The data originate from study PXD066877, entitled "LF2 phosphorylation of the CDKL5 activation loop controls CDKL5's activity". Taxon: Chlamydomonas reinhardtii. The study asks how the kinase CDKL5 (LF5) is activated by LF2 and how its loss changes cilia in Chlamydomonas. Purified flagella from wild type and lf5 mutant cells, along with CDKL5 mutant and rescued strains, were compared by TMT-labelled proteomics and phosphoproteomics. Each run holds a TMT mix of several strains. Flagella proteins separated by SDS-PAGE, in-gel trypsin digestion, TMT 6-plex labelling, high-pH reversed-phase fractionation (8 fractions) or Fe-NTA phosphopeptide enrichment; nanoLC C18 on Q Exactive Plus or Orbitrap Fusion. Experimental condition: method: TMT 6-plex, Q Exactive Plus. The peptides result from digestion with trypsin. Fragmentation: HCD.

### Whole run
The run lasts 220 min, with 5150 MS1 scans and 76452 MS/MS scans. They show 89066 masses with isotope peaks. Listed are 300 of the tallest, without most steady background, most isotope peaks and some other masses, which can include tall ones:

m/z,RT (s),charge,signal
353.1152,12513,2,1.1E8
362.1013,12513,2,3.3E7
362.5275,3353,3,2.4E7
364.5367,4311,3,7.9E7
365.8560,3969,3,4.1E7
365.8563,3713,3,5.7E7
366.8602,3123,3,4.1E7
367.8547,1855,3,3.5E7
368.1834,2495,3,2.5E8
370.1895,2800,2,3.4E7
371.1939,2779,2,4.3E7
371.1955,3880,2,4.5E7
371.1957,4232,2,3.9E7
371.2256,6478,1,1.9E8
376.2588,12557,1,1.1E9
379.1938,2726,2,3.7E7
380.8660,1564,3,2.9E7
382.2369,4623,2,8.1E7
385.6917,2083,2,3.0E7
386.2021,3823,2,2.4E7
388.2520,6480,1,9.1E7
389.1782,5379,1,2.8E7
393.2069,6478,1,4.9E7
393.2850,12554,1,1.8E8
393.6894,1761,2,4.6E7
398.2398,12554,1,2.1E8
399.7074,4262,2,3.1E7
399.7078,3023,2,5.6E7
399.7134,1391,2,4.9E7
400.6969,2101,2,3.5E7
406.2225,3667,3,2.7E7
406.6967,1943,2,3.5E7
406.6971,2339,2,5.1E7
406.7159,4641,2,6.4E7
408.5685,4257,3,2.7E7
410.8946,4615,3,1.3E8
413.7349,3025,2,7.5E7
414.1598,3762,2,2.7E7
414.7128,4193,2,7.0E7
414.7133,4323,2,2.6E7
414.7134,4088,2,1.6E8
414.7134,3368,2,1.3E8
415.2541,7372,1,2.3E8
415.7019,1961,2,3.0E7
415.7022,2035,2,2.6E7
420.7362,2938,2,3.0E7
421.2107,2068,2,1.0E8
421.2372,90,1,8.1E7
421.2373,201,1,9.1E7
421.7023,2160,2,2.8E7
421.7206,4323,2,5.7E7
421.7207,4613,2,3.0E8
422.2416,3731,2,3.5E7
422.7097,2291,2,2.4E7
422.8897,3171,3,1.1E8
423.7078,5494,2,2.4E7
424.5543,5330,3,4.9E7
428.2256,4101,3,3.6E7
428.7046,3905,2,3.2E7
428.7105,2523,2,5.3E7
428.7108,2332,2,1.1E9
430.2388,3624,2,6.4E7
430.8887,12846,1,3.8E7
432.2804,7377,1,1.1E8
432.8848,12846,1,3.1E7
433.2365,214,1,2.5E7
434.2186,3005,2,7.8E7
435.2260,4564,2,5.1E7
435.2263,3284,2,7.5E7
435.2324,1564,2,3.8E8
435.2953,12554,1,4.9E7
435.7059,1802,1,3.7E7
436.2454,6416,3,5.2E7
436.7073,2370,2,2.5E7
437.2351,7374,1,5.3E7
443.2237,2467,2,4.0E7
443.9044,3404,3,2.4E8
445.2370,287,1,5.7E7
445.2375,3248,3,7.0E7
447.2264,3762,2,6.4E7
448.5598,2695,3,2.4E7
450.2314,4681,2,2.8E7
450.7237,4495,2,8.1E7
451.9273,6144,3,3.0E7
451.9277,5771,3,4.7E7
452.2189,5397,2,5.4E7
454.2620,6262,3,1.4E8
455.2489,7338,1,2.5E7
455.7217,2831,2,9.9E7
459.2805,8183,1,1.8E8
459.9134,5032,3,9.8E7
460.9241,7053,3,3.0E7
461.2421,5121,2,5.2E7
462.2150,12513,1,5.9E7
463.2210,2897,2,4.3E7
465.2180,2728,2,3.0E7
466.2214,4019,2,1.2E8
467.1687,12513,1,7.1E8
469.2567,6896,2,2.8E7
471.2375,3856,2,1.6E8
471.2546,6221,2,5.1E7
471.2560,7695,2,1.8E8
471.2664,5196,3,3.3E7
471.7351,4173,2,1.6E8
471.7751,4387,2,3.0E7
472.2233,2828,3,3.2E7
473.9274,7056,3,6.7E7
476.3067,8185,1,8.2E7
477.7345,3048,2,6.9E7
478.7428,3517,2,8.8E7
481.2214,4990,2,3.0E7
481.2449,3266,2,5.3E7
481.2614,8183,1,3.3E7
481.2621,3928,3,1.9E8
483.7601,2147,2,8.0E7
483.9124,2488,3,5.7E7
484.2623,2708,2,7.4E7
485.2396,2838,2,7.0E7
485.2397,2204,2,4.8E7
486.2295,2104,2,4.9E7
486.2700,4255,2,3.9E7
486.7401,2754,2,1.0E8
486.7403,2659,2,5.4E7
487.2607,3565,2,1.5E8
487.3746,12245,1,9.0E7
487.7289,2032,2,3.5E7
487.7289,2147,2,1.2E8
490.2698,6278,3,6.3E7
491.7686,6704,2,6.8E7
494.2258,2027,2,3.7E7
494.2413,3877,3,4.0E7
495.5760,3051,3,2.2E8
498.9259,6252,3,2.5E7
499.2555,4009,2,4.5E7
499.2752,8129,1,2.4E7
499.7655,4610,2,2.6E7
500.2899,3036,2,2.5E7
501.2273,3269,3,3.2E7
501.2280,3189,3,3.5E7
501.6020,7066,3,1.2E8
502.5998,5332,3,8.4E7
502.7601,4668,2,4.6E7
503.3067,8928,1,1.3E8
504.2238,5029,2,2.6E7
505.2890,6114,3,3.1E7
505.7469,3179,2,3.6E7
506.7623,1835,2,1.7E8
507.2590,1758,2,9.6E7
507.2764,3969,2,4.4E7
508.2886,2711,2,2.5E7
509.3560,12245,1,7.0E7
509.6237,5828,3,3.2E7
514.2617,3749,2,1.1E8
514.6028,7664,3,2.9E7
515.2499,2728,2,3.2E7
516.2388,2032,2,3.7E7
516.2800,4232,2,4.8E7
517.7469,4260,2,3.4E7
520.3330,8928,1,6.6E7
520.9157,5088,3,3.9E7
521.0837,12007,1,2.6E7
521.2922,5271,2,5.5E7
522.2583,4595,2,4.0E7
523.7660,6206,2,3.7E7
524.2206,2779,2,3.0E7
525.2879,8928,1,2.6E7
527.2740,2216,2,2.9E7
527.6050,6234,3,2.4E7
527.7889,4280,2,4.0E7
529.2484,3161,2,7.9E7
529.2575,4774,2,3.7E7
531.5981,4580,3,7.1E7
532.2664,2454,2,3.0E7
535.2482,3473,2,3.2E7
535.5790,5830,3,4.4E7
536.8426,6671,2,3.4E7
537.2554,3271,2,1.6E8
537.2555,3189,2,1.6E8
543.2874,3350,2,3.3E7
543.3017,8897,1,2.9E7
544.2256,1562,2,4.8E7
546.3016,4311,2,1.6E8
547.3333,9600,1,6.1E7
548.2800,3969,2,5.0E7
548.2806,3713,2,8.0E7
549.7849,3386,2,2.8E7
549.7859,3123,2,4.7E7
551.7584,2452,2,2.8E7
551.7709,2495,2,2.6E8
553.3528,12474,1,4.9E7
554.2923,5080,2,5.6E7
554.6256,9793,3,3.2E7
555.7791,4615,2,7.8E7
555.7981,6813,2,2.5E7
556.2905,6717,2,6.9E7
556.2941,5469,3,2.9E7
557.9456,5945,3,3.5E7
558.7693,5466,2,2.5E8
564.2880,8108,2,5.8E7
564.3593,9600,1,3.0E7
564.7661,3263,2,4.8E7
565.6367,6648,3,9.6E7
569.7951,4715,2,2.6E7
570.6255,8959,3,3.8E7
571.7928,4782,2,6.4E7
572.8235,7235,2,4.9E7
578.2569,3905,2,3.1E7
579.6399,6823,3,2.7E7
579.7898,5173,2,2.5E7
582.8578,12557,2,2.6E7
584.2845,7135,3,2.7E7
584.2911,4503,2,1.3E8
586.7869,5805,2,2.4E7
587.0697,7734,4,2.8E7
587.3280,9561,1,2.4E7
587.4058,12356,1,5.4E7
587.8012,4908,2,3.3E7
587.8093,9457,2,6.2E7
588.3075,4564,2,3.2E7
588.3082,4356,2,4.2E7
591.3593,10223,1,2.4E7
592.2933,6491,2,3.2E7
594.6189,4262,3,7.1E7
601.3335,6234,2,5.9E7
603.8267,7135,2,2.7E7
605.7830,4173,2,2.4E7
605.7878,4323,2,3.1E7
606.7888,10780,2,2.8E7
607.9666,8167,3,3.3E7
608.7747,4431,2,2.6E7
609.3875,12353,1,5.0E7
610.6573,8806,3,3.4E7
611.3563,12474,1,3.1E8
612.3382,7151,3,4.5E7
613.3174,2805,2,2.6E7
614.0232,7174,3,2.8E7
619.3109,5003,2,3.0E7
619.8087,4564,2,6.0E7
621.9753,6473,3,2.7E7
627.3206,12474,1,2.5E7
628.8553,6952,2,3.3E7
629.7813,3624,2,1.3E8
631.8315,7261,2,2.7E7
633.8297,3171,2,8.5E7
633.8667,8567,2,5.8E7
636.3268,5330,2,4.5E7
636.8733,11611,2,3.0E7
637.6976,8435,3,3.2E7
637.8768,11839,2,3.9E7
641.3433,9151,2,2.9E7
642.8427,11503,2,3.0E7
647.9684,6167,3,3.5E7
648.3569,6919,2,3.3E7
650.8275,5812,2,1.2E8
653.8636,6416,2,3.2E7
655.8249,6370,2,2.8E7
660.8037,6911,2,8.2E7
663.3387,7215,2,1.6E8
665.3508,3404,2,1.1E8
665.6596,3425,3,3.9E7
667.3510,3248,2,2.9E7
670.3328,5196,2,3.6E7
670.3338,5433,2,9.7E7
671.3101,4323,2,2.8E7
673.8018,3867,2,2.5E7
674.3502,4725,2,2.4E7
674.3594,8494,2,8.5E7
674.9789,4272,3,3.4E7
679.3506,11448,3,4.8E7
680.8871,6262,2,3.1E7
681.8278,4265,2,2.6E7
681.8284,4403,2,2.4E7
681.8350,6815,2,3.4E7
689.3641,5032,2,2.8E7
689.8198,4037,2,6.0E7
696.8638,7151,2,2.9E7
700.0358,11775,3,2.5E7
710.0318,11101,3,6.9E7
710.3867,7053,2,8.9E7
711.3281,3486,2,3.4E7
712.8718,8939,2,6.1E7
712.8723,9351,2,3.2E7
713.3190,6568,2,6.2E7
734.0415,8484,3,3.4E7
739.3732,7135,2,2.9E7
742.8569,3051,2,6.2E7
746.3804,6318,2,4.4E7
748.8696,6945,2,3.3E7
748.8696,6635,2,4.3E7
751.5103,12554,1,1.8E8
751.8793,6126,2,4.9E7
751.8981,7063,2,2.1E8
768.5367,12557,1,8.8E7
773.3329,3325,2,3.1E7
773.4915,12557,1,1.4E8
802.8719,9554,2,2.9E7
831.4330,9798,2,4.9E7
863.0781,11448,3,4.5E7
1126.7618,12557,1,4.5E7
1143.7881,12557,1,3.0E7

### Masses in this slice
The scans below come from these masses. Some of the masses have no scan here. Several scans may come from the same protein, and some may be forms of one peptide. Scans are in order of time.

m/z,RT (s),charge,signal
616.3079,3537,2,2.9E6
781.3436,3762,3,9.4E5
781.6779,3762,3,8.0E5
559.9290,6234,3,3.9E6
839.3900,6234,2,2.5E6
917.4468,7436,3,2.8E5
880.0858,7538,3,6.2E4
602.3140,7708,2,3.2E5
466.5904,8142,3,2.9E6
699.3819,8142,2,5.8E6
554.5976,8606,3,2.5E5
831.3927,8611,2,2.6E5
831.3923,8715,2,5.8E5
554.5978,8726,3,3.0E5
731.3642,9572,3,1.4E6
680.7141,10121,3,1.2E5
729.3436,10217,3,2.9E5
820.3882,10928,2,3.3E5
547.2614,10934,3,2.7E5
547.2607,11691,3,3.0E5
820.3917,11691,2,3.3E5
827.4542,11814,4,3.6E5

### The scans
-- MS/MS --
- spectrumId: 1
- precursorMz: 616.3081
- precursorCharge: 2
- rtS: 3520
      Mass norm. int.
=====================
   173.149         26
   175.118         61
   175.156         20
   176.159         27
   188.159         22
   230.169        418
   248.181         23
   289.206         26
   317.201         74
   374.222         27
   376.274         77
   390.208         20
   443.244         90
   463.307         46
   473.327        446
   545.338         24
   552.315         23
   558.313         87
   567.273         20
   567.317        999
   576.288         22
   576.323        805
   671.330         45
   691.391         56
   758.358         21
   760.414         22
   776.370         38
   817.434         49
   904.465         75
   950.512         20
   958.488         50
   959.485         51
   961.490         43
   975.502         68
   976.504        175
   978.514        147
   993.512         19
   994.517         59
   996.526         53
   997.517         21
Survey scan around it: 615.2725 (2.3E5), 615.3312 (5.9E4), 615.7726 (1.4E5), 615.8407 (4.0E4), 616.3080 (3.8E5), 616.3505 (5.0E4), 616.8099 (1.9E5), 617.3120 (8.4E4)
Leading candidate: [+229.1629]-SGS[+79.9663]NNSK[+229.1629] (prob. 0.30); something else (prob. 0.70)
Source protein: Protein kinase domain-containing protein (CHLRE_14g626466v5, A0A2K3CYC2), if the peptide is right
Labelled peaks: 230.169 is intact tag, 289.206 is a1, 317.201 is b1, 374.222 is b2, 376.274 is y1, 443.244 is b3-H3PO4, 463.307 is y2, 567.317 is p-H3PO4^2+, 671.330 is b5-H3PO4, 691.391 is y4, 758.358 is b6-H3PO4, 760.414 is y5-H3PO4, 817.434 is y6-H3PO4

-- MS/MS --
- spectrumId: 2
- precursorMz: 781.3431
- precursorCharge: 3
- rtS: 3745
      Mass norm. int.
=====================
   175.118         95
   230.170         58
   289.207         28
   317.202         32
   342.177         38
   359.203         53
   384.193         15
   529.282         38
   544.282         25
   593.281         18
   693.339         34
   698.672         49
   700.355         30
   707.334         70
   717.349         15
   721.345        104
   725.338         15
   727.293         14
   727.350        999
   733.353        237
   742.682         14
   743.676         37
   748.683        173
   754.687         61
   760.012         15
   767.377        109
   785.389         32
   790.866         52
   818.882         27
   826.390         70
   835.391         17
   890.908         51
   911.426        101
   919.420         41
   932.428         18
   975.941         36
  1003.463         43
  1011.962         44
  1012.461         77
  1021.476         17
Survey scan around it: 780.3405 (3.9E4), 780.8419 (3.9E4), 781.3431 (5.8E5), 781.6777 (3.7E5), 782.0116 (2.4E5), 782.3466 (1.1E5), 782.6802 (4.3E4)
Leading candidate: [+229.1629]-SM[+15.9949]EAGGGGGGGGGGS[+79.9663]RPGSANPSR (prob. 0.60); [+229.1629]-SM[+15.9949]EAGGGGGGGGGGSRPGS[+79.9663]ANPSR (prob. 0.25)
Localization is not certain.
Source protein: Protein kinase domain-containing protein (CHLRE_14g626466v5, A0A2K3CYC2)
Labelled peaks, assuming the first: 175.118 is y1, 230.170 is intact tag, 289.207 is a1, 317.202 is b1, 342.177 is y3-NH3, 359.203 is y3, 384.193 is y8-H2O^2+, 529.282 is b3-CH4SO, 544.282 is y5, 593.281 is b3, 748.683 is p-H3PO4^3+, 760.012 is p-CH4SO^3+, 767.377 is y8-H2O, 785.389 is y8, 790.866 is y20-H3PO4^2+, 826.390 is y21-H3PO4^2+, 890.908 is y22-H3PO4^2+

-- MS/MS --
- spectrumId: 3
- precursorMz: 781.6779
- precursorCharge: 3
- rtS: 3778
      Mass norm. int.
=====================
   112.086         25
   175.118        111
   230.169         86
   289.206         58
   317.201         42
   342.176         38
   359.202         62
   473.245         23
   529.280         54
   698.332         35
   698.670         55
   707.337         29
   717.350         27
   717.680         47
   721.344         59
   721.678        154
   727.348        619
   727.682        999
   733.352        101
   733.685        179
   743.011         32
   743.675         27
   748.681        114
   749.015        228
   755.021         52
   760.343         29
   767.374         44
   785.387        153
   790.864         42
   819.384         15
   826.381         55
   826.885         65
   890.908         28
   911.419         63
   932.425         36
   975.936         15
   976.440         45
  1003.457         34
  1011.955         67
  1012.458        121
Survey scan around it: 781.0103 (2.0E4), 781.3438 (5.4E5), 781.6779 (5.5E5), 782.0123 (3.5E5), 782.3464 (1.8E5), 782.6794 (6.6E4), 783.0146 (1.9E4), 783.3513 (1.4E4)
Leading candidate: [+229.1629]-SM[+15.9949]EAGGGGGGGGGGS[+79.9663]RPGSANPSR with an M+1 precursor (prob. 0.85); something else (prob. 0.15)
Source protein: Protein kinase domain-containing protein (CHLRE_14g626466v5, A0A2K3CYC2)
Labelled peaks: 112.086 is imm(R-NH3), 175.118 is y1, 230.169 is intact tag, 289.206 is a1, 317.201 is b1, 342.176 is y3-NH3, 359.202 is y3, 473.245 is y4, 529.280 is b3-CH4SO, 748.681 is p-H3PO4^3+, 749.015 is p-H3PO4^3+ isotope, 760.343 is b6-H2O, 767.374 is y8-H2O, 785.387 is y8, 790.864 is y20-H3PO4^2+, 826.381 is y21-H3PO4^2+, 826.885 is y21-H3PO4^2+ isotope, 890.908 is y22-H3PO4^2+

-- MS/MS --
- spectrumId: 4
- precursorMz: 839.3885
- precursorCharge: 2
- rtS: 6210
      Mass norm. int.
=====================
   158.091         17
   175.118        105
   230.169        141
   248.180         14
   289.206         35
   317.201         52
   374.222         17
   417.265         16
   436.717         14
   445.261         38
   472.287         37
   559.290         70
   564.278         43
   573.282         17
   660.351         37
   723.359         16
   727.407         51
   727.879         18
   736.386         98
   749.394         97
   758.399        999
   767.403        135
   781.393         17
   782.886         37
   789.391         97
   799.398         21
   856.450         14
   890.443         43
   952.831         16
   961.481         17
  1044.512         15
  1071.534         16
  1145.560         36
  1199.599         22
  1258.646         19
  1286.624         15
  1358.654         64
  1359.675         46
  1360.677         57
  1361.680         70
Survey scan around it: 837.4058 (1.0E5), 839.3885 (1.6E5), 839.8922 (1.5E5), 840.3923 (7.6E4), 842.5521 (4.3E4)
Leading candidate: [+229.1629]-SGANTETAT[+79.9663]TLM[+15.9949]R (prob. 0.75); [+229.1629]-SGANTETATT[+79.9663]LM[+15.9949]R (prob. 0.20)
Localization is not certain.
Source protein: Uncharacterized protein (CHLRE_11g468850v5, A0A2K3D882)
Labelled peaks, assuming the first: 158.091 is y1-NH3, 175.118 is y1, 230.169 is intact tag, 289.206 is a1, 317.201 is b1, 374.222 is b2, 417.265 is a3, 445.261 is b3, 472.287 is y4-CH4SO, 660.351 is b5, 789.391 is b6, 890.443 is b7, 961.481 is b8, 1044.512 is b9-H3PO4, 1145.560 is b10-H3PO4, 1258.646 is b11-H3PO4

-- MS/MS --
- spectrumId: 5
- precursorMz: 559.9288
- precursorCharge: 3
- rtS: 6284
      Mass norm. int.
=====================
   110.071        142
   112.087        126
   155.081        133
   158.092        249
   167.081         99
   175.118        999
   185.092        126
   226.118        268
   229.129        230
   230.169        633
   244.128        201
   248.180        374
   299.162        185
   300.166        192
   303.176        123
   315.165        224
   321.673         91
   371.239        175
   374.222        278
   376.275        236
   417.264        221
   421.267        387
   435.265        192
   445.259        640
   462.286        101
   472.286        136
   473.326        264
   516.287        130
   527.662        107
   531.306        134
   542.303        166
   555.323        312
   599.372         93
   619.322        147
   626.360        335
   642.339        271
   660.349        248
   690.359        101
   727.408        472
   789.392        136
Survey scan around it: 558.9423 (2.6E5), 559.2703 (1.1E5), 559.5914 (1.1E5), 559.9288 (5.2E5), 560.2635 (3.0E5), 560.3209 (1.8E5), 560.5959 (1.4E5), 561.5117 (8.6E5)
Leading candidate: [+229.1629]-SGANTETAT[+79.9663]TLM[+15.9949]R (prob. 0.50); [+229.1629]-SGANTETATT[+79.9663]LM[+15.9949]R (prob. 0.45)
Localization is not certain.
Source protein: Uncharacterized protein (CHLRE_11g468850v5, A0A2K3D882)
Labelled peaks, assuming the first: 112.087 is imm(R-NH3), 158.092 is y1-NH3, 175.118 is y1, 230.169 is intact tag, 371.239 is y3-CH4SO, 374.222 is b2, 417.264 is a3, 445.259 is b3, 472.286 is y4-CH4SO, 619.322 is y5-H3PO4, 642.339 is b5-H2O, 660.349 is b5, 690.359 is y6-H3PO4, 789.392 is b6

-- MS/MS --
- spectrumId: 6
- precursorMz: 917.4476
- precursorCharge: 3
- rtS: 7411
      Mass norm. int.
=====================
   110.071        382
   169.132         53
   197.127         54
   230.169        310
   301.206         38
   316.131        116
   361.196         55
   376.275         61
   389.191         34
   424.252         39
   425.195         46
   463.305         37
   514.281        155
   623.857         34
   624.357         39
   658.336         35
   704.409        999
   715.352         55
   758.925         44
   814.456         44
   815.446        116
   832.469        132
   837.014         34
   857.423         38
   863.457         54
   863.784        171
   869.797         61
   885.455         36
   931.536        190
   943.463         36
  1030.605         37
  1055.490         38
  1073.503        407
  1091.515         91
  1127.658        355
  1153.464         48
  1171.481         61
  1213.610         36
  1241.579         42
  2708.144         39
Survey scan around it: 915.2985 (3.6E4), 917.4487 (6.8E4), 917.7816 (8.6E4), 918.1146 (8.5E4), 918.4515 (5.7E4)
Leading candidate: [+229.1629]-ASGS[+79.9663]GSGAATDPAM[+15.9949]HPVVQPGSSK[+229.1629] (prob. 0.50); [+229.1629]-AS[+79.9663]GSGSGAATDPAM[+15.9949]HPVVQPGSSK[+229.1629] (prob. 0.25); [+229.1629]-ASGSGS[+79.9663]GAATDPAM[+15.9949]HPVVQPGSSK[+229.1629] (prob. 0.20)
Localization is not certain.
Source protein: Protein kinase domain-containing protein (CHLRE_14g626466v5, A0A2K3CYC2)
Labelled peaks, assuming the first: 110.071 is imm(H), 169.132 is int PV-CO, 197.127 is int PV, 230.169 is intact tag, 301.206 is b1, 316.131 is int PAM[+15.9949], 376.275 is y1, 424.252 is int PVVQ, 463.305 is y2, 514.281 is b4-H3PO4, 623.857 is y10-H2O^2+, 624.357 is y10-H2O^2+ isotope, 658.336 is b6-H3PO4, 704.409 is y5, 715.352 is b7-H3PO4, 814.456 is y6-H2O, 815.446 is y6-NH3, 832.469 is y6, 857.423 is b9-H3PO4, 931.536 is y7, 1030.605 is y8, 1073.503 is b11-H3PO4, 1127.658 is y9, 1153.464 is b11-H2O, 1171.481 is b11

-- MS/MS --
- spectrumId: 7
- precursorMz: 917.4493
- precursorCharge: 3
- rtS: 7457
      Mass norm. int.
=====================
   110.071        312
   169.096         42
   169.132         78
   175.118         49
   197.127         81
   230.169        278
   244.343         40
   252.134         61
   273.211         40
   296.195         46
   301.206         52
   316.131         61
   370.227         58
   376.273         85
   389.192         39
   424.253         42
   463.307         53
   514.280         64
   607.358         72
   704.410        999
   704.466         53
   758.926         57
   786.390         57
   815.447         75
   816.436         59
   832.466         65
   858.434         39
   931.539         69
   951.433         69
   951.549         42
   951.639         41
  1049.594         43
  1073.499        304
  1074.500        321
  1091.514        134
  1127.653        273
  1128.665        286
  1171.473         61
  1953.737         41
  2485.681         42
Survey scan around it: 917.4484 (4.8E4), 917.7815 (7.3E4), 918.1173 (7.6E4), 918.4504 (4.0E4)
Leading candidate: [+229.1629]-AS[+79.9663]GSGSGAATDPAM[+15.9949]HPVVQPGSSK[+229.1629] (prob. 0.60); [+229.1629]-ASGS[+79.9663]GSGAATDPAM[+15.9949]HPVVQPGSSK[+229.1629] (prob. 0.25); [+229.1629]-ASGSGS[+79.9663]GAATDPAM[+15.9949]HPVVQPGSSK[+229.1629] (prob. 0.10)
Localization is not certain.
Source protein: Protein kinase domain-containing protein (CHLRE_14g626466v5, A0A2K3CYC2)
Labelled peaks, assuming the first: 110.071 is imm(H), 169.096 is int PA, 169.132 is int PV-CO, 197.127 is int PV, 230.169 is intact tag, 273.211 is a1, 296.195 is int PVV, 301.206 is b1, 316.131 is int PAM[+15.9949], 370.227 is b2-H3PO4, 376.273 is y1, 424.253 is int PVVQ, 463.307 is y2, 514.280 is b4-H3PO4, 607.358 is y4, 704.410 is y5, 786.390 is b8-H3PO4, 815.447 is y6-NH3, 832.466 is y6, 931.539 is y7, 1073.499 is b11-H3PO4, 1074.500 is b11-H3PO4 isotope, 1127.653 is y9, 1128.665 is y9 isotope, 1171.473 is b11

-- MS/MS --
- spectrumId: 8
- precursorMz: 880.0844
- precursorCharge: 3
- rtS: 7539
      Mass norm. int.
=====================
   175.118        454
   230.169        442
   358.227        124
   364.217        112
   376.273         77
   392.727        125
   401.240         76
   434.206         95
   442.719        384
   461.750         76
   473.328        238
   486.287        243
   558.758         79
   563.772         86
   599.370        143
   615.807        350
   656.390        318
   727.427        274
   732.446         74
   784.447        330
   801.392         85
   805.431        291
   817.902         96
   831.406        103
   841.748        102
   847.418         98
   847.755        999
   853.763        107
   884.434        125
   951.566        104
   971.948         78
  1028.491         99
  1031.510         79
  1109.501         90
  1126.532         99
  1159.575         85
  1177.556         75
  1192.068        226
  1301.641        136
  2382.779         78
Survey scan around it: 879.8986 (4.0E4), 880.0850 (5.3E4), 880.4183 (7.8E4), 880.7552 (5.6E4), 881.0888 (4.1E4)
Leading candidate: [+229.1629]-QQLGAGC[+57.0215]SQAALGGGAPGGEGS[+79.9663]SRR (prob. 0.65); [+229.1629]-QQLGAGC[+57.0215]SQAALGGGAPGGEGSS[+79.9663]RR (prob. 0.35)
Localization is not certain.
Source protein: V-SNARE coiled-coil homology domain-containing protein (CHLRE_12g558250v5, A0A2K3D5P0)
Labelled peaks, assuming the first: 175.118 is y1, 230.169 is intact tag, 358.227 is b1, 442.719 is y9-H3PO4^2+, 486.287 is b2, 563.772 is y13-H3PO4^2+, 599.370 is b3, 656.390 is b4, 727.427 is b5, 784.447 is b6, 847.418 is p-H3PO4^3+, 884.434 is y9-H3PO4, 1031.510 is b8, 1126.532 is y13-H3PO4, 1159.575 is b9, 1301.641 is b11

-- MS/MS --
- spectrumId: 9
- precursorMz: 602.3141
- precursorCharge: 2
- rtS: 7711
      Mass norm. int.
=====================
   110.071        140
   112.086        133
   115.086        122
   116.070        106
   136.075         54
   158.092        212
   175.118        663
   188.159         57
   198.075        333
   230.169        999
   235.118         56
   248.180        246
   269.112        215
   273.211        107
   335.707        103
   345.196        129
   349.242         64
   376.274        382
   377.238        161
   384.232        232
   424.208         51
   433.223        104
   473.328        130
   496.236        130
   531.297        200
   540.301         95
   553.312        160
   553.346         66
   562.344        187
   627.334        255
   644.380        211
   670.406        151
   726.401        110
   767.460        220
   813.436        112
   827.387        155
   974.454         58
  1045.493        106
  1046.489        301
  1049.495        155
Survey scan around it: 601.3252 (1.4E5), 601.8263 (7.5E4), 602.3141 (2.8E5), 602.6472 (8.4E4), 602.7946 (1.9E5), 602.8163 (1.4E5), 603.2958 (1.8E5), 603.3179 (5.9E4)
Leading candidate: [+229.1629]-FYSVSSER (prob. 0.99)
Source protein: Dynein 14 kDa light chain, flagellar outer arm (Q39591)
Labelled peaks: 112.086 is imm(R-NH3), 136.075 is imm(Y), 158.092 is y1-NH3, 175.118 is y1, 230.169 is intact tag, 349.242 is a1, 377.238 is b1, 540.301 is b2, 627.334 is b3, 726.401 is b4, 813.436 is b5, 827.387 is y7

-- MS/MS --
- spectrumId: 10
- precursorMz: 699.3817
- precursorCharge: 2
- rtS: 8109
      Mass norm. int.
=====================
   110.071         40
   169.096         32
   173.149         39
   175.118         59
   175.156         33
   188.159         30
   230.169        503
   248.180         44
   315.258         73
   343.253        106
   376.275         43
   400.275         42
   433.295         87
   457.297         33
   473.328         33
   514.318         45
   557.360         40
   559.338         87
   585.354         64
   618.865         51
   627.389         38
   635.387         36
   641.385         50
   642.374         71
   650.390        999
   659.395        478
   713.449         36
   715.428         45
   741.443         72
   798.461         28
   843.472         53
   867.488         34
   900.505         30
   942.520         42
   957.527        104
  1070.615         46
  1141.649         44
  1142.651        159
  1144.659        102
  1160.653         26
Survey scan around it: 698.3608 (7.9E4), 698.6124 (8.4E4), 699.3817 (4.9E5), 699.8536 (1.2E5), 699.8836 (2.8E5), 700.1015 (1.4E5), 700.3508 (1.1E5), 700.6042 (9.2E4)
Leading candidate: [+229.1629]-LGGGAGVGS[+79.9663]GK[+229.1629] (prob. 0.99)
Source protein: Protein kinase domain-containing protein (CHLRE_14g626466v5, A0A2K3CYC2)
Labelled peaks: 230.169 is intact tag, 315.258 is a1, 343.253 is b1, 376.275 is y1, 400.275 is b2, 433.295 is y2, 457.297 is b3, 514.318 is b4, 557.360 is a5, 559.338 is y4-H3PO4, 585.354 is b5, 642.374 is b6, 650.390 is p-H3PO4^2+, 713.449 is a7, 715.428 is y6-H3PO4, 741.443 is b7, 798.461 is b8, 867.488 is b9-H3PO4, 900.505 is y9-H3PO4, 957.527 is y10-H3PO4

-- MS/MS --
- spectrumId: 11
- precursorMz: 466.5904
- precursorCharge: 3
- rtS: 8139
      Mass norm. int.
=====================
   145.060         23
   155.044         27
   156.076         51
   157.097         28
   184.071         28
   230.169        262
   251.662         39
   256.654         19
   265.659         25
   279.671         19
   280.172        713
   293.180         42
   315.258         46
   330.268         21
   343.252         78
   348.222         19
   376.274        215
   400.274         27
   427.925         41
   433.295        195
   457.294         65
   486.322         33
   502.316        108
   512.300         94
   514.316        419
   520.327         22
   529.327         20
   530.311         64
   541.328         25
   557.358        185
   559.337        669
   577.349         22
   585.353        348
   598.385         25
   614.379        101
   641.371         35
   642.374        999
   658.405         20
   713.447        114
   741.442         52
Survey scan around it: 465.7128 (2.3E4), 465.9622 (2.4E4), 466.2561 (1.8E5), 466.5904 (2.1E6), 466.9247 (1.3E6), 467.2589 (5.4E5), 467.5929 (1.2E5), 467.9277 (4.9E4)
The same neutral mass as scan 10, at another charge and at about the same time. The peaks in common include that scan's b2, b3, b4, b5, b6, b7, y1 and y2.
Leading candidate: [+229.1629]-LGGGAGVGS[+79.9663]GK[+229.1629] (prob. 0.99)
Source protein: Protein kinase domain-containing protein (CHLRE_14g626466v5, A0A2K3CYC2)
Labelled peaks: 157.097 is int GV, 230.169 is intact tag, 251.662 is y3-H3PO4^2+, 280.172 is y4-H3PO4^2+, 315.258 is a1, 343.252 is b1, 376.274 is y1, 400.274 is b2, 433.295 is y2, 457.294 is b3, 486.322 is a4, 502.316 is y3-H3PO4, 514.316 is b4, 557.358 is a5, 559.337 is y4-H3PO4, 585.353 is b5, 614.379 is a6, 642.374 is b6, 658.405 is y5-H3PO4, 713.447 is a7, 741.442 is b7

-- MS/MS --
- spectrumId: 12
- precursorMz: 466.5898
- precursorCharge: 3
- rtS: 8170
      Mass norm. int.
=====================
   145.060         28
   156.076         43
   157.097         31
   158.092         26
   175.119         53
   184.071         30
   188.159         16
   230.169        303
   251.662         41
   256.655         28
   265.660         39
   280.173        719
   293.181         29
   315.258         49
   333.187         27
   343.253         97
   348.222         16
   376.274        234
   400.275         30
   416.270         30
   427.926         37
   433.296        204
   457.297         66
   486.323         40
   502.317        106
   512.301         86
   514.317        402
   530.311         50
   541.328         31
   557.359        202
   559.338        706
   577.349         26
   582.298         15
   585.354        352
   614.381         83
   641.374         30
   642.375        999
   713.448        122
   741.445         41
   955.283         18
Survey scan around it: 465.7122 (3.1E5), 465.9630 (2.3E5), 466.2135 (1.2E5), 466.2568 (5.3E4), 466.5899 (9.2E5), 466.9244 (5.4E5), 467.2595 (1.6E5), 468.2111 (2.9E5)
The same neutral mass as scan 10, at another charge. Shared peaks include that scan's b2, b3, b4, b5, b6, b7, y1 and y2.
Leading candidate: [+229.1629]-LGGGAGVGS[+79.9663]GK[+229.1629] (prob. 0.99)
Source protein: Protein kinase domain-containing protein (CHLRE_14g626466v5, A0A2K3CYC2)
Labelled peaks: 157.097 is int GV, 230.169 is intact tag, 251.662 is y3-H3PO4^2+, 280.173 is y4-H3PO4^2+, 315.258 is a1, 343.253 is b1, 376.274 is y1, 400.275 is b2, 416.270 is y2-NH3, 433.296 is y2, 457.297 is b3, 486.323 is a4, 502.317 is y3-H3PO4, 514.317 is b4, 557.359 is a5, 559.338 is y4-H3PO4, 585.354 is b5, 614.381 is a6, 642.375 is b6, 713.448 is a7, 741.445 is b7

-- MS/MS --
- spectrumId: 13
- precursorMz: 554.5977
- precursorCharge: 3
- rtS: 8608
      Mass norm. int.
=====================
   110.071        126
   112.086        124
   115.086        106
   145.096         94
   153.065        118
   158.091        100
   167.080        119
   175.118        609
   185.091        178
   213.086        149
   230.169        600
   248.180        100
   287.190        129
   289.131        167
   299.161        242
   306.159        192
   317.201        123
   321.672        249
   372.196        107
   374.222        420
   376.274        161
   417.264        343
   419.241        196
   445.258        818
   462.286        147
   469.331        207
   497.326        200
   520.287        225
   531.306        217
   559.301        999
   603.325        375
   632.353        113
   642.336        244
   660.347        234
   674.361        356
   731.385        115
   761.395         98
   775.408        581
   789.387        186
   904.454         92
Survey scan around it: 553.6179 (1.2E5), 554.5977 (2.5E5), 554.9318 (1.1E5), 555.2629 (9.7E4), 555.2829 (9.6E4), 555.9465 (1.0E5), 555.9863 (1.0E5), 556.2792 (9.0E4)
Leading candidate: [+229.1629]-SGANTETAT[+79.9663]TLMR (prob. 0.95); [+229.1629]-SGANTETATT[+79.9663]LMR (prob. 0.05)
Localization is not certain.
Source protein: Uncharacterized protein (CHLRE_11g468850v5, A0A2K3D882)
Labelled peaks, assuming the first: 112.086 is imm(R-NH3), 158.091 is y1-NH3, 175.118 is y1, 230.169 is intact tag, 289.131 is y2-NH3, 306.159 is y2, 317.201 is b1, 374.222 is b2, 417.264 is a3, 419.241 is y3, 445.258 is b3, 520.287 is y4, 531.306 is a4, 559.301 is b4, 603.325 is y5-H3PO4, 632.353 is a5, 642.336 is b5-H2O, 660.347 is b5, 674.361 is y6-H3PO4, 761.395 is a6, 775.408 is y7-H3PO4, 789.387 is b6, 904.454 is y8-H3PO4

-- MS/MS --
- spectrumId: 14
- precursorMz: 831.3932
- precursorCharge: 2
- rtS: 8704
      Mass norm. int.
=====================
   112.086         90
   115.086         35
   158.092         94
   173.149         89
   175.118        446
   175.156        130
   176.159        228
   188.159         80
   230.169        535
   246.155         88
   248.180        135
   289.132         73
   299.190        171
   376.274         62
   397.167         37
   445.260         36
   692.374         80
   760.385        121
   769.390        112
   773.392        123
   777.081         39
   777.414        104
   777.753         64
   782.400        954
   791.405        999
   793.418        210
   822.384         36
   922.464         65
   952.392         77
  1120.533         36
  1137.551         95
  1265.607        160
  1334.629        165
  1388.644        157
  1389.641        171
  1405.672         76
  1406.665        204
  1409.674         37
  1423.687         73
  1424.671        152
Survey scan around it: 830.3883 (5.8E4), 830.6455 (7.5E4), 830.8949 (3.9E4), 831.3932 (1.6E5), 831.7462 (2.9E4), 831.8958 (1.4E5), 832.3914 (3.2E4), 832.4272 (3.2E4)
Leading candidate: [+229.1629]-S[+79.9663]GANTETATTLMR (prob. 0.99)
Source protein: Uncharacterized protein (CHLRE_11g468850v5, A0A2K3D882)
Labelled peaks: 112.086 is imm(R-NH3), 158.092 is y1-NH3, 175.118 is y1, 230.169 is intact tag, 289.132 is y2-NH3, 397.167 is b1, 692.374 is y6, 782.400 is p-H3PO4^2+, 793.418 is y7, 822.384 is p-H2O^2+, 922.464 is y8, 952.392 is b7-H2O, 1120.533 is y10-NH3, 1137.551 is y10, 1265.607 is y12

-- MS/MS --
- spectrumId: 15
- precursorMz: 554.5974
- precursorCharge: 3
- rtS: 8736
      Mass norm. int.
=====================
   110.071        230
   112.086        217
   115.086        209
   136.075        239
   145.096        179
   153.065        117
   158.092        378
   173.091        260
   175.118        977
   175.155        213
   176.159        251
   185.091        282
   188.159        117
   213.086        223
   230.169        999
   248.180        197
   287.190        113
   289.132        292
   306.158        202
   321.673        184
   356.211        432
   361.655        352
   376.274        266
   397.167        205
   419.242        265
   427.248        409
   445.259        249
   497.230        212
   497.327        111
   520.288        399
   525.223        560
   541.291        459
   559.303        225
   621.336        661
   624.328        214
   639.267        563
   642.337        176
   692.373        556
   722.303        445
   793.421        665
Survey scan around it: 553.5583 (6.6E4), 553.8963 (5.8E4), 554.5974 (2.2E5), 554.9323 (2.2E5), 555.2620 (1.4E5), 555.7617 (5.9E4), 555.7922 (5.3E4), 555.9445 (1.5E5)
Same precursor as scan 13, but 2 min later. A modification may sit on another residue here, which would move the fragments between the two sites. The peaks in common include scan 13's y1, y2, y3 and y4.
Leading candidate: [+229.1629]-S[+79.9663]GANTETATTLMR (prob. 0.99)
Source protein: Uncharacterized protein (CHLRE_11g468850v5, A0A2K3D882)
Labelled peaks: 112.086 is imm(R-NH3), 145.096 is int TA-CO, 158.092 is y1-NH3, 173.091 is int TA, 175.118 is y1, 230.169 is intact tag, 289.132 is y2-NH3, 306.158 is y2, 356.211 is b2-H3PO4, 397.167 is b1, 419.242 is y3, 427.248 is b3-H3PO4, 497.230 is a3, 520.288 is y4, 525.223 is b3, 541.291 is b4-H3PO4, 621.336 is y5, 639.267 is b4, 642.337 is b5-H3PO4, 692.373 is y6, 722.303 is b5-H2O, 793.421 is y7

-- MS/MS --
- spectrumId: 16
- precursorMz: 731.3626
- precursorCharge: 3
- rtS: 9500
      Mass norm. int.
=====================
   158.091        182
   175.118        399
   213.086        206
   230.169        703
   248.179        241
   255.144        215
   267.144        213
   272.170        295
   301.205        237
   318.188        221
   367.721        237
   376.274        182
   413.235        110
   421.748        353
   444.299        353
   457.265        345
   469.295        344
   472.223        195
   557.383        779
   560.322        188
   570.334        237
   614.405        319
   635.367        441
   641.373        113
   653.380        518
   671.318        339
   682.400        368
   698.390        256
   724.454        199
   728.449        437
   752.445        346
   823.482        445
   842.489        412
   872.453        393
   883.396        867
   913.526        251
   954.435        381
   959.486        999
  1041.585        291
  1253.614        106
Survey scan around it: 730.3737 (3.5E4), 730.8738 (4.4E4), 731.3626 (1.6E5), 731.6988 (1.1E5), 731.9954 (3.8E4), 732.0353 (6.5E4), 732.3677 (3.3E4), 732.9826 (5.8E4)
Leading candidate: [+229.1629]-TLLGNNAQVAPDQAGGGS[+79.9663]GR (prob. 0.99)
Source protein: Protein kinase domain-containing protein (CHLRE_14g626466v5, A0A2K3CYC2)
Labelled peaks: 158.091 is y1-NH3, 175.118 is y1, 230.169 is intact tag, 444.299 is b2, 472.223 is y6-H3PO4, 557.383 is b3, 614.405 is b4, 671.318 is y8-H3PO4, 728.449 is b5, 842.489 is b6, 883.396 is y10-H3PO4, 913.526 is b7, 954.435 is y11-H3PO4, 1041.585 is b8

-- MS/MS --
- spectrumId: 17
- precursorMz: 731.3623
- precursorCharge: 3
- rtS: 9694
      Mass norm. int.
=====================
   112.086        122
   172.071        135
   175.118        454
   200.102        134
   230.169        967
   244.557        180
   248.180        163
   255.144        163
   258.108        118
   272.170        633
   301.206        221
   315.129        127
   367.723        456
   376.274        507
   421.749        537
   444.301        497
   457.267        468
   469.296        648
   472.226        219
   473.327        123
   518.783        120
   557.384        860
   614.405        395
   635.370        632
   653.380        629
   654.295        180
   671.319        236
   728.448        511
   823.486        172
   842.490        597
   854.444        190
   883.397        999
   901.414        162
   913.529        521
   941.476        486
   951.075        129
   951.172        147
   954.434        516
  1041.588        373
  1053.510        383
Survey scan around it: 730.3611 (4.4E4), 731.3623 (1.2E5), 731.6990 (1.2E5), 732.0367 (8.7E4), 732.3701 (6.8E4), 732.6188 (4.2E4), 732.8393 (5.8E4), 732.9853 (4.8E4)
The same precursor as scan 16, but 3 min later. Shared peaks include scan 16's b2, b3, b4, b5, b6, b7, b8 and y1.
Leading candidate: [+229.1629]-TLLGNNAQVAPDQAGGGS[+79.9663]GR (prob. 0.99)
Source protein: Protein kinase domain-containing protein (CHLRE_14g626466v5, A0A2K3CYC2)
Labelled peaks: 112.086 is imm(R-NH3), 172.071 is int GN, 175.118 is y1, 200.102 is int AQ, 230.169 is intact tag, 315.129 is int DQA, 444.301 is b2, 472.226 is y6-H3PO4, 557.384 is b3, 614.405 is b4, 671.319 is y8-H3PO4, 728.448 is b5, 842.490 is b6, 883.397 is y10-H3PO4, 913.529 is b7, 954.434 is y11-H3PO4, 1041.588 is b8, 1053.510 is y12-H3PO4

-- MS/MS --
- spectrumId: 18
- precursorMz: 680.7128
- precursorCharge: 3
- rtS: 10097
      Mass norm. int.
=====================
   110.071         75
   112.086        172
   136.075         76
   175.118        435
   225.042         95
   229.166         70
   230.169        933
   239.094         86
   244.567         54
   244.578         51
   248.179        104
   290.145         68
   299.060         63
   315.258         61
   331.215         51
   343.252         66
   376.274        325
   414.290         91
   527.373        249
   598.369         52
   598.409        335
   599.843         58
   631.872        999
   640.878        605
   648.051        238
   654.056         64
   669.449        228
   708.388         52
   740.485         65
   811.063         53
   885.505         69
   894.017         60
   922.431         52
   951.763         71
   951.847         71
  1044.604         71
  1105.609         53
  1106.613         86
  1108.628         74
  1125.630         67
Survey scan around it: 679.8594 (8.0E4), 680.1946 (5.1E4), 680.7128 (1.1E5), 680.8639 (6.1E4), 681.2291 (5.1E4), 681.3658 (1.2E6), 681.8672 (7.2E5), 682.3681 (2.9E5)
Leading candidate: [+229.1629]-LALAAASAGSGS[+79.9663]IK[+229.1629]ER (prob. 0.50); [+229.1629]-LALAAASAGS[+79.9663]GSIK[+229.1629]ER (prob. 0.30); [+229.1629]-LALAAAS[+79.9663]AGSGSIK[+229.1629]ER (prob. 0.10)
Localization is not certain.
Source protein: Protein kinase domain-containing protein (CHLRE_14g626466v5, A0A2K3CYC2)
Labelled peaks, assuming the first: 112.086 is imm(R-NH3), 175.118 is y1, 230.169 is intact tag, 315.258 is a1, 331.215 is y3^2+, 343.252 is b1, 414.290 is b2, 527.373 is b3, 598.409 is b4, 648.051 is p-H3PO4^3+, 669.449 is b5, 708.388 is y13-H3PO4^2+, 740.485 is b6, 1044.604 is y8-H3PO4

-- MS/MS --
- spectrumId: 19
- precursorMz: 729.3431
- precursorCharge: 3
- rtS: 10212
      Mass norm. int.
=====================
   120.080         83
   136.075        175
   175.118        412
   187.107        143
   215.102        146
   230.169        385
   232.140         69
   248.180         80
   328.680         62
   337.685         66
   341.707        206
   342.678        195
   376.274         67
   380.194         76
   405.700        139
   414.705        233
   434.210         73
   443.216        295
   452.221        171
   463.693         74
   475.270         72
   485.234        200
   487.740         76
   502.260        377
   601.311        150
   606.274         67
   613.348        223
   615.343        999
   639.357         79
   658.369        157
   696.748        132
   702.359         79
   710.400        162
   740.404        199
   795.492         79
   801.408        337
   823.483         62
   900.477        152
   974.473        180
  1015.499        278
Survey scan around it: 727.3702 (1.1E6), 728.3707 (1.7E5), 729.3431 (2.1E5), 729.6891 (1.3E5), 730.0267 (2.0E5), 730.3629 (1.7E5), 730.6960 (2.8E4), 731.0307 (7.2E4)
Leading candidate: [+229.1629]-STGS[+79.9663]GTGSGAVDVADLPTER (prob. 0.65); [+229.1629]-STGSGT[+79.9663]GSGAVDVADLPTER (prob. 0.20); [+229.1629]-S[+79.9663]TGSGTGSGAVDVADLPTER (prob. 0.05)
Localization is not certain.
Source protein: Protein kinase domain-containing protein (CHLRE_14g626466v5, A0A2K3CYC2)
Labelled peaks, assuming the first: 175.118 is y1, 187.107 is int VD-CO, 215.102 is int VD, 230.169 is intact tag, 475.270 is b3, 485.234 is y4-NH3, 502.260 is y4, 601.311 is b5-H3PO4, 615.343 is y5, 702.359 is b6-H3PO4, 801.408 is y7, 900.477 is y8, 974.473 is b10-H3PO4, 1015.499 is y9

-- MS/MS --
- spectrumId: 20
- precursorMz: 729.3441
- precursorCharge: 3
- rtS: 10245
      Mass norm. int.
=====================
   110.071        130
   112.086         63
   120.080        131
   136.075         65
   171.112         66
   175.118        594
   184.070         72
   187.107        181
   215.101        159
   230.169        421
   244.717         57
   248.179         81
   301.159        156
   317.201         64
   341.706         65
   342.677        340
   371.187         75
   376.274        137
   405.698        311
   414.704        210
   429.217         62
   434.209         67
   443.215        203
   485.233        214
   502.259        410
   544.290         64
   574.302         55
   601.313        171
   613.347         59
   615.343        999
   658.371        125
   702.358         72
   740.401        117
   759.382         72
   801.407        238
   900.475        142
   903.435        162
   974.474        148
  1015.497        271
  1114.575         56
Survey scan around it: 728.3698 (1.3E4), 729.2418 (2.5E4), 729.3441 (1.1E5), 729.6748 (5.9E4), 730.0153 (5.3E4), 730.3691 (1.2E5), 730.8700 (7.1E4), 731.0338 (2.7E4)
Leading candidate: [+229.1629]-STGS[+79.9663]GTGSGAVDVADLPTER (prob. 0.55); [+229.1629]-ST[+79.9663]GSGTGSGAVDVADLPTER (prob. 0.35)
Localization is not certain.
Source protein: Protein kinase domain-containing protein (CHLRE_14g626466v5, A0A2K3CYC2)
Labelled peaks, assuming the first: 112.086 is imm(R-NH3), 171.112 is int AV, 175.118 is y1, 187.107 is int VD-CO, 215.101 is int VD, 230.169 is intact tag, 317.201 is b1, 485.233 is y4-NH3, 502.259 is y4, 544.290 is b4-H3PO4, 601.313 is b5-H3PO4, 615.343 is y5, 702.358 is b6-H3PO4, 759.382 is b7-H3PO4, 801.407 is y7, 900.475 is y8, 903.435 is b9-H3PO4, 974.474 is b10-H3PO4, 1015.497 is y9, 1114.575 is y10

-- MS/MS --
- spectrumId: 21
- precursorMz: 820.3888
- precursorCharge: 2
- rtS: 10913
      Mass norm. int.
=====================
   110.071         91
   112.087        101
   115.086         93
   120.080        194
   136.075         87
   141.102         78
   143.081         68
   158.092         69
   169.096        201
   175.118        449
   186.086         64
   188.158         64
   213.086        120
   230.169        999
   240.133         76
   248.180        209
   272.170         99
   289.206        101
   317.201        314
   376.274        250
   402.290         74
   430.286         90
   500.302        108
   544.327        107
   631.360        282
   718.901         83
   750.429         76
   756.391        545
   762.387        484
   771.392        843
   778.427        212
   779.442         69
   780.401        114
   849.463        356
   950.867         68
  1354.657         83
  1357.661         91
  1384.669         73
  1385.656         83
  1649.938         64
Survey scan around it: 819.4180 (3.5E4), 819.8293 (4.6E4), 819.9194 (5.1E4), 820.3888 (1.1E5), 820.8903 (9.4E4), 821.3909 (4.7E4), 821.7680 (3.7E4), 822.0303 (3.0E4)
Leading candidate: [+229.1629]-SINSFASS[+79.9663]FSQR (prob. 0.50); [+229.1629]-SINSFASSFS[+79.9663]QR (prob. 0.30); [+229.1629]-SINSFAS[+79.9663]SFSQR (prob. 0.15)
Localization is not certain.
Source protein: Protein kinase domain-containing protein (CHLRE_14g626466v5, A0A2K3CYC2)
Labelled peaks, assuming the first: 112.087 is imm(R-NH3), 120.080 is imm(F), 158.092 is y1-NH3, 175.118 is y1, 230.169 is intact tag, 289.206 is a1, 317.201 is b1, 402.290 is a2, 430.286 is b2, 544.327 is b3, 631.360 is b4, 750.429 is a5, 771.392 is p-H3PO4^2+, 778.427 is b5, 849.463 is b6

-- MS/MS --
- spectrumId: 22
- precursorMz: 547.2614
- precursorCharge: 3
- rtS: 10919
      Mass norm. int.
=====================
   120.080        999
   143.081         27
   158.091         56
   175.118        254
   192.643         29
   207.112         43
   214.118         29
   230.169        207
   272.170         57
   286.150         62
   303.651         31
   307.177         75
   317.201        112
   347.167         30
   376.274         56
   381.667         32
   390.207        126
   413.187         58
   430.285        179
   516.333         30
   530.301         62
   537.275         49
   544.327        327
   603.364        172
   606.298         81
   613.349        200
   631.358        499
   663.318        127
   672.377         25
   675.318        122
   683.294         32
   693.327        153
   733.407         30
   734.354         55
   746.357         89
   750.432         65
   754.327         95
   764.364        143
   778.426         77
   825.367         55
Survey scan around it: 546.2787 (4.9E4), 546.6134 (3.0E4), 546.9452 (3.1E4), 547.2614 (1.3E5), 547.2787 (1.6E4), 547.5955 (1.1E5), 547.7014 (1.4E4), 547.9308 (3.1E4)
Leading candidate: [+229.1629]-SINSFASS[+79.9663]FSQR (prob. 0.95)
Source protein: Protein kinase domain-containing protein (CHLRE_14g626466v5, A0A2K3CYC2)
Labelled peaks: 120.080 is imm(F), 158.091 is y1-NH3, 175.118 is y1, 230.169 is intact tag, 286.150 is y2-NH3, 303.651 is y5-H3PO4^2+, 317.201 is b1, 347.167 is y6-H3PO4^2+, 390.207 is y3, 430.285 is b2, 516.333 is a3, 537.275 is y4, 544.327 is b3, 603.364 is a4, 606.298 is y5-H3PO4, 613.349 is b4-H2O, 631.358 is b4, 693.327 is y6-H3PO4, 750.432 is a5, 764.364 is y7-H3PO4, 778.426 is b5

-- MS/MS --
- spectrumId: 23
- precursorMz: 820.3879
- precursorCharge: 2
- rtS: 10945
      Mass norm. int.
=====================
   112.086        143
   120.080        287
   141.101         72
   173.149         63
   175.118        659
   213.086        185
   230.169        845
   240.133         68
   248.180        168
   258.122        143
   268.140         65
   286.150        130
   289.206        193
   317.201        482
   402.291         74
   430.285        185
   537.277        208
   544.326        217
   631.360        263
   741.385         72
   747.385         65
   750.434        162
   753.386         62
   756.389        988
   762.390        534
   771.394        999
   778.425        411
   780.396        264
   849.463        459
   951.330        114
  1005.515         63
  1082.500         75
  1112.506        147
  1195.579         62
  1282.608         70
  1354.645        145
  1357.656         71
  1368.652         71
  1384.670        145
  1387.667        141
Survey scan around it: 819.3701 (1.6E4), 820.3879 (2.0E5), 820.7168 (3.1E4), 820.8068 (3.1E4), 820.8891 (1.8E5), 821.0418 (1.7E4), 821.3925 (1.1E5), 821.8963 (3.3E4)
Same neutral mass as scan 22, in a different charge state and at about the same time. Shared peaks include scan 22's b1, b2, b3, b4, b5, y1 and y4.
Leading candidate: [+229.1629]-SINSFASS[+79.9663]FSQR (prob. 0.90); [+229.1629]-SINSFAS[+79.9663]SFSQR (prob. 0.10)
Localization is not certain.
Source protein: Protein kinase domain-containing protein (CHLRE_14g626466v5, A0A2K3CYC2)
Labelled peaks, assuming the first: 112.086 is imm(R-NH3), 120.080 is imm(F), 175.118 is y1, 230.169 is intact tag, 286.150 is y2-NH3, 289.206 is a1, 317.201 is b1, 402.291 is a2, 430.285 is b2, 537.277 is y4, 544.326 is b3, 631.360 is b4, 750.434 is a5, 771.394 is p-H3PO4^2+, 778.425 is b5, 849.463 is b6, 1005.515 is b8-H3PO4, 1112.506 is y10-H3PO4

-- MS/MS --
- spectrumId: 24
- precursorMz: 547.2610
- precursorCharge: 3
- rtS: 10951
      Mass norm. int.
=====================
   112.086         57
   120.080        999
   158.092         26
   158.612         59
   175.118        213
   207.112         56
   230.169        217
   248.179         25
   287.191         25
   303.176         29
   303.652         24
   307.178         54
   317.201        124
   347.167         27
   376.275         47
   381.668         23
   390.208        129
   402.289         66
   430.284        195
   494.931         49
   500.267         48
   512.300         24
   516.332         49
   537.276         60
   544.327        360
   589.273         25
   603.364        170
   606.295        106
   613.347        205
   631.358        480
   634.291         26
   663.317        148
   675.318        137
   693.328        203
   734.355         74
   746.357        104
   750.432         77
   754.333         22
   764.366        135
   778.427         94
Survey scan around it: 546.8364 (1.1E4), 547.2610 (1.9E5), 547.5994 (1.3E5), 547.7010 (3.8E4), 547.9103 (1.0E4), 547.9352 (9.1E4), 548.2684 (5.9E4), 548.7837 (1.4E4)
The same neutral mass as scan 23, at another charge and at about the same time. Shared peaks include that scan's b1, b2, b3, b4, b5, y1 and y4.
Leading candidate: [+229.1629]-SINSFASS[+79.9663]FSQR (prob. 0.95)
Source protein: Protein kinase domain-containing protein (CHLRE_14g626466v5, A0A2K3CYC2)
Labelled peaks: 112.086 is imm(R-NH3), 120.080 is imm(F), 158.092 is y1-NH3, 175.118 is y1, 230.169 is intact tag, 303.176 is y2, 303.652 is y5-H3PO4^2+, 317.201 is b1, 347.167 is y6-H3PO4^2+, 390.208 is y3, 402.289 is a2, 430.284 is b2, 516.332 is a3, 537.276 is y4, 544.327 is b3, 603.364 is a4, 606.295 is y5-H3PO4, 613.347 is b4-H2O, 631.358 is b4, 693.328 is y6-H3PO4, 750.432 is a5, 764.366 is y7-H3PO4, 778.427 is b5

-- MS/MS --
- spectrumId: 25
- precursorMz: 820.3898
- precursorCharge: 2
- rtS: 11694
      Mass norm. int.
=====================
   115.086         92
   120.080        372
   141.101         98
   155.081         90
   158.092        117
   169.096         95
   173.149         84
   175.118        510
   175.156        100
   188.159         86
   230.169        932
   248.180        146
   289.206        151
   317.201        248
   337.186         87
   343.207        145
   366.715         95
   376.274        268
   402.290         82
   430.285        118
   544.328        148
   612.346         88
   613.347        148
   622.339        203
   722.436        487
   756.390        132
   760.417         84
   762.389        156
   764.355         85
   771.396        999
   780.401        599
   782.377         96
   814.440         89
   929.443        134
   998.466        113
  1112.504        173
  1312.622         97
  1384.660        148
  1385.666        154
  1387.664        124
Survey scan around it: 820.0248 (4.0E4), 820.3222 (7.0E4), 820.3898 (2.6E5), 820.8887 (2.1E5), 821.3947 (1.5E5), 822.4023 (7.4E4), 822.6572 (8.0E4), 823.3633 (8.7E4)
The same neutral mass as scan 22, in a different charge state, but 13 min later. A modification may sit on another residue here, which would move the fragments between the two sites. Recurring here: scan 22's b1, b2, b3 and y1.
Leading candidate: [+229.1629]-SINS[+79.9663]FASSFSQR (prob. 0.99)
Source protein: Protein kinase domain-containing protein (CHLRE_14g626466v5, A0A2K3CYC2)
Labelled peaks: 120.080 is imm(F), 158.092 is y1-NH3, 175.118 is y1, 230.169 is intact tag, 289.206 is a1, 317.201 is b1, 402.290 is a2, 430.285 is b2, 544.328 is b3, 613.347 is b4-H3PO4, 760.417 is b5-H3PO4, 771.396 is p-H3PO4^2+, 782.377 is y7, 1112.504 is y10-H3PO4

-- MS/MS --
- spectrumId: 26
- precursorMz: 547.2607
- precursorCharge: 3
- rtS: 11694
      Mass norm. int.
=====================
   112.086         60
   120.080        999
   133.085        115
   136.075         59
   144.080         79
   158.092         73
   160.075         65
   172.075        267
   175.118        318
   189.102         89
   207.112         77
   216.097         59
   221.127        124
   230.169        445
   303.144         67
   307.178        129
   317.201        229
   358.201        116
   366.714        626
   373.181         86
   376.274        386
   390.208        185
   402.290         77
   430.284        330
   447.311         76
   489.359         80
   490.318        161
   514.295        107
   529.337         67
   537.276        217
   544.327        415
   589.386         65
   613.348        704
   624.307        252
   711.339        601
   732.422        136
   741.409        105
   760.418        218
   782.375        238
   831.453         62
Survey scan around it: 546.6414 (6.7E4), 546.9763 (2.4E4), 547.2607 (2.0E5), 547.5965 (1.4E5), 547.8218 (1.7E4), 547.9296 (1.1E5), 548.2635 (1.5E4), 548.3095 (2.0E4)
Same precursor as scan 24, but 12 min later. A modification may sit on another residue here, which would move the fragments between the two sites. Shared peaks include that scan's b1, b2, b3, y1, y3 and y4.
Leading candidate: [+229.1629]-SINS[+79.9663]FASSFSQR (prob. 0.99)
Source protein: Protein kinase domain-containing protein (CHLRE_14g626466v5, A0A2K3CYC2)
Labelled peaks: 112.086 is imm(R-NH3), 120.080 is imm(F), 158.092 is y1-NH3, 175.118 is y1, 216.097 is int SQ, 230.169 is intact tag, 317.201 is b1, 373.181 is y3-NH3, 390.208 is y3, 402.290 is a2, 430.284 is b2, 537.276 is y4, 544.327 is b3, 613.348 is b4-H3PO4, 624.307 is y5, 760.418 is b5-H3PO4, 782.375 is y7, 831.453 is b6-H3PO4

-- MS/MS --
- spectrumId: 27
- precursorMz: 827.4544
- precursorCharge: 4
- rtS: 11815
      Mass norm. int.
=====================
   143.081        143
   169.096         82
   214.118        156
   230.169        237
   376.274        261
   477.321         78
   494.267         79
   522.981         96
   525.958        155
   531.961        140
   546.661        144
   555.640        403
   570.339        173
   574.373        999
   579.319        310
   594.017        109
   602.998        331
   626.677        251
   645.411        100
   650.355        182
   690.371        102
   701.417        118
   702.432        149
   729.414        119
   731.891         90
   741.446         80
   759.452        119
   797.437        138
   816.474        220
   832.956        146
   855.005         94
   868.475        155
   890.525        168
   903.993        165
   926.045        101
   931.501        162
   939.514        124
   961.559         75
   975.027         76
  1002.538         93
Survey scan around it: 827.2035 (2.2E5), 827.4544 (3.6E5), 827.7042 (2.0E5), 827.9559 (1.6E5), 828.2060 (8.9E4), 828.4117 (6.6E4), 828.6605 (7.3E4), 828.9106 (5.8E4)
Leading candidate: [+229.1629]-LGGGAGVGS[+79.9663]GK[+229.1629]TLAAAAAAAAAAADGGGAPTK[+229.1629] with an M+1 precursor (prob. 0.95)
Source protein: Protein kinase domain-containing protein (CHLRE_14g626466v5, A0A2K3CYC2)
Labelled peaks: 143.081 is int AA, 169.096 is int AP, 214.118 is int GVG, 230.169 is intact tag, 376.274 is y1, 477.321 is y2, 574.373 is y3, 645.411 is y4, 690.371 is b11^2+, 702.432 is y5, 731.891 is b12-H2O^2+, 741.446 is b7, 759.452 is y6, 797.437 is b13^2+, 816.474 is y7, 832.956 is b14^2+, 855.005 is b16-H3PO4^2+, 868.475 is b15^2+, 890.525 is b17-H3PO4^2+, 903.993 is b16^2+, 926.045 is b18-H3PO4^2+, 931.501 is y8, 939.514 is b17^2+, 961.559 is b19-H3PO4^2+, 975.027 is b18^2+, 1002.538 is y9

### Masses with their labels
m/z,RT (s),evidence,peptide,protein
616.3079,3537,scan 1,[+229.1629]-SGS[+79.9663]NNSK[+229.1629] (only a guess),"Protein kinase domain-containing protein (A0A2K3CYC2), if the peptide is right"
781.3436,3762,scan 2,[+229.1629]-SM[+15.9949]EAGGGGGGGGGGS[+79.9663]RPGSANPSR (site uncertain),Protein kinase domain-containing protein (A0A2K3CYC2)
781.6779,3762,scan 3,[+229.1629]-SM[+15.9949]EAGGGGGGGGGGS[+79.9663]RPGSANPSR with an M+1 precursor,Protein kinase domain-containing protein (A0A2K3CYC2)
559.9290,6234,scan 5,[+229.1629]-SGANTETAT[+79.9663]TLM[+15.9949]R (site uncertain),Uncharacterized protein (A0A2K3D882)
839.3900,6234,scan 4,[+229.1629]-SGANTETAT[+79.9663]TLM[+15.9949]R (site uncertain),Uncharacterized protein (A0A2K3D882)
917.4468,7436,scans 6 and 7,[+229.1629]-AS[+79.9663]GSGSGAATDPAM[+15.9949]HPVVQPGSSK[+229.1629] (site uncertain),Protein kinase domain-containing protein (A0A2K3CYC2)
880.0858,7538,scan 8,[+229.1629]-QQLGAGC[+57.0215]SQAALGGGAPGGEGS[+79.9663]SRR (site uncertain),V-SNARE coiled-coil homology domain-containing protein (A0A2K3D5P0)
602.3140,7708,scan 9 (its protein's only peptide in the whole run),[+229.1629]-FYSVSSER,"Dynein 14 kDa light chain, flagellar outer arm (Q39591) (rests on one peptide)"
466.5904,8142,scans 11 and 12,[+229.1629]-LGGGAGVGS[+79.9663]GK[+229.1629],Protein kinase domain-containing protein (A0A2K3CYC2)
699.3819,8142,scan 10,[+229.1629]-LGGGAGVGS[+79.9663]GK[+229.1629],Protein kinase domain-containing protein (A0A2K3CYC2)
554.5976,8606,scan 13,[+229.1629]-SGANTETAT[+79.9663]TLMR (site uncertain),Uncharacterized protein (A0A2K3D882)
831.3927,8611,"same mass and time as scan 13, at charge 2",[+229.1629]-SGANTETAT[+79.9663]TLMR (site uncertain),Uncharacterized protein (A0A2K3D882)
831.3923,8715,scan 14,[+229.1629]-S[+79.9663]GANTETATTLMR,Uncharacterized protein (A0A2K3D882)
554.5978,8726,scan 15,[+229.1629]-S[+79.9663]GANTETATTLMR,Uncharacterized protein (A0A2K3D882)
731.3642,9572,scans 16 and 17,[+229.1629]-TLLGNNAQVAPDQAGGGS[+79.9663]GR,Protein kinase domain-containing protein (A0A2K3CYC2)
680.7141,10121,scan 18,[+229.1629]-LALAAASAGSGS[+79.9663]IK[+229.1629]ER (site uncertain),Protein kinase domain-containing protein (A0A2K3CYC2)
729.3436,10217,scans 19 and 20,[+229.1629]-STGS[+79.9663]GTGSGAVDVADLPTER (site uncertain),Protein kinase domain-containing protein (A0A2K3CYC2)
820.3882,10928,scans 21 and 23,[+229.1629]-SINSFASS[+79.9663]FSQR (site uncertain),Protein kinase domain-containing protein (A0A2K3CYC2)
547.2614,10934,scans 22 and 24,[+229.1629]-SINSFASS[+79.9663]FSQR,Protein kinase domain-containing protein (A0A2K3CYC2)
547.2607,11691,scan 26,[+229.1629]-SINS[+79.9663]FASSFSQR,Protein kinase domain-containing protein (A0A2K3CYC2)
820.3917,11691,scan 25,[+229.1629]-SINS[+79.9663]FASSFSQR,Protein kinase domain-containing protein (A0A2K3CYC2)
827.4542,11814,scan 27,[+229.1629]-LGGGAGVGS[+79.9663]GK[+229.1629]TLAAAAAAAAAAADGGGAPTK[+229.1629] with an M+1 precursor,Protein kinase domain-containing protein (A0A2K3CYC2)

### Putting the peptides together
- Scans 2, 3, 6, 7, 10, 11, 12, 16, 17, 18, 19, 20, 21, 22, 23, 24, 25, 26 and 27: 8 peptides of Protein kinase domain-containing protein (CHLRE_14g626466v5, A0A2K3CYC2). These scans cover residues 13-24, 427-446, 597-652, 730-749 and 811-850 of its 889 residues. Scan 1 may belong here too.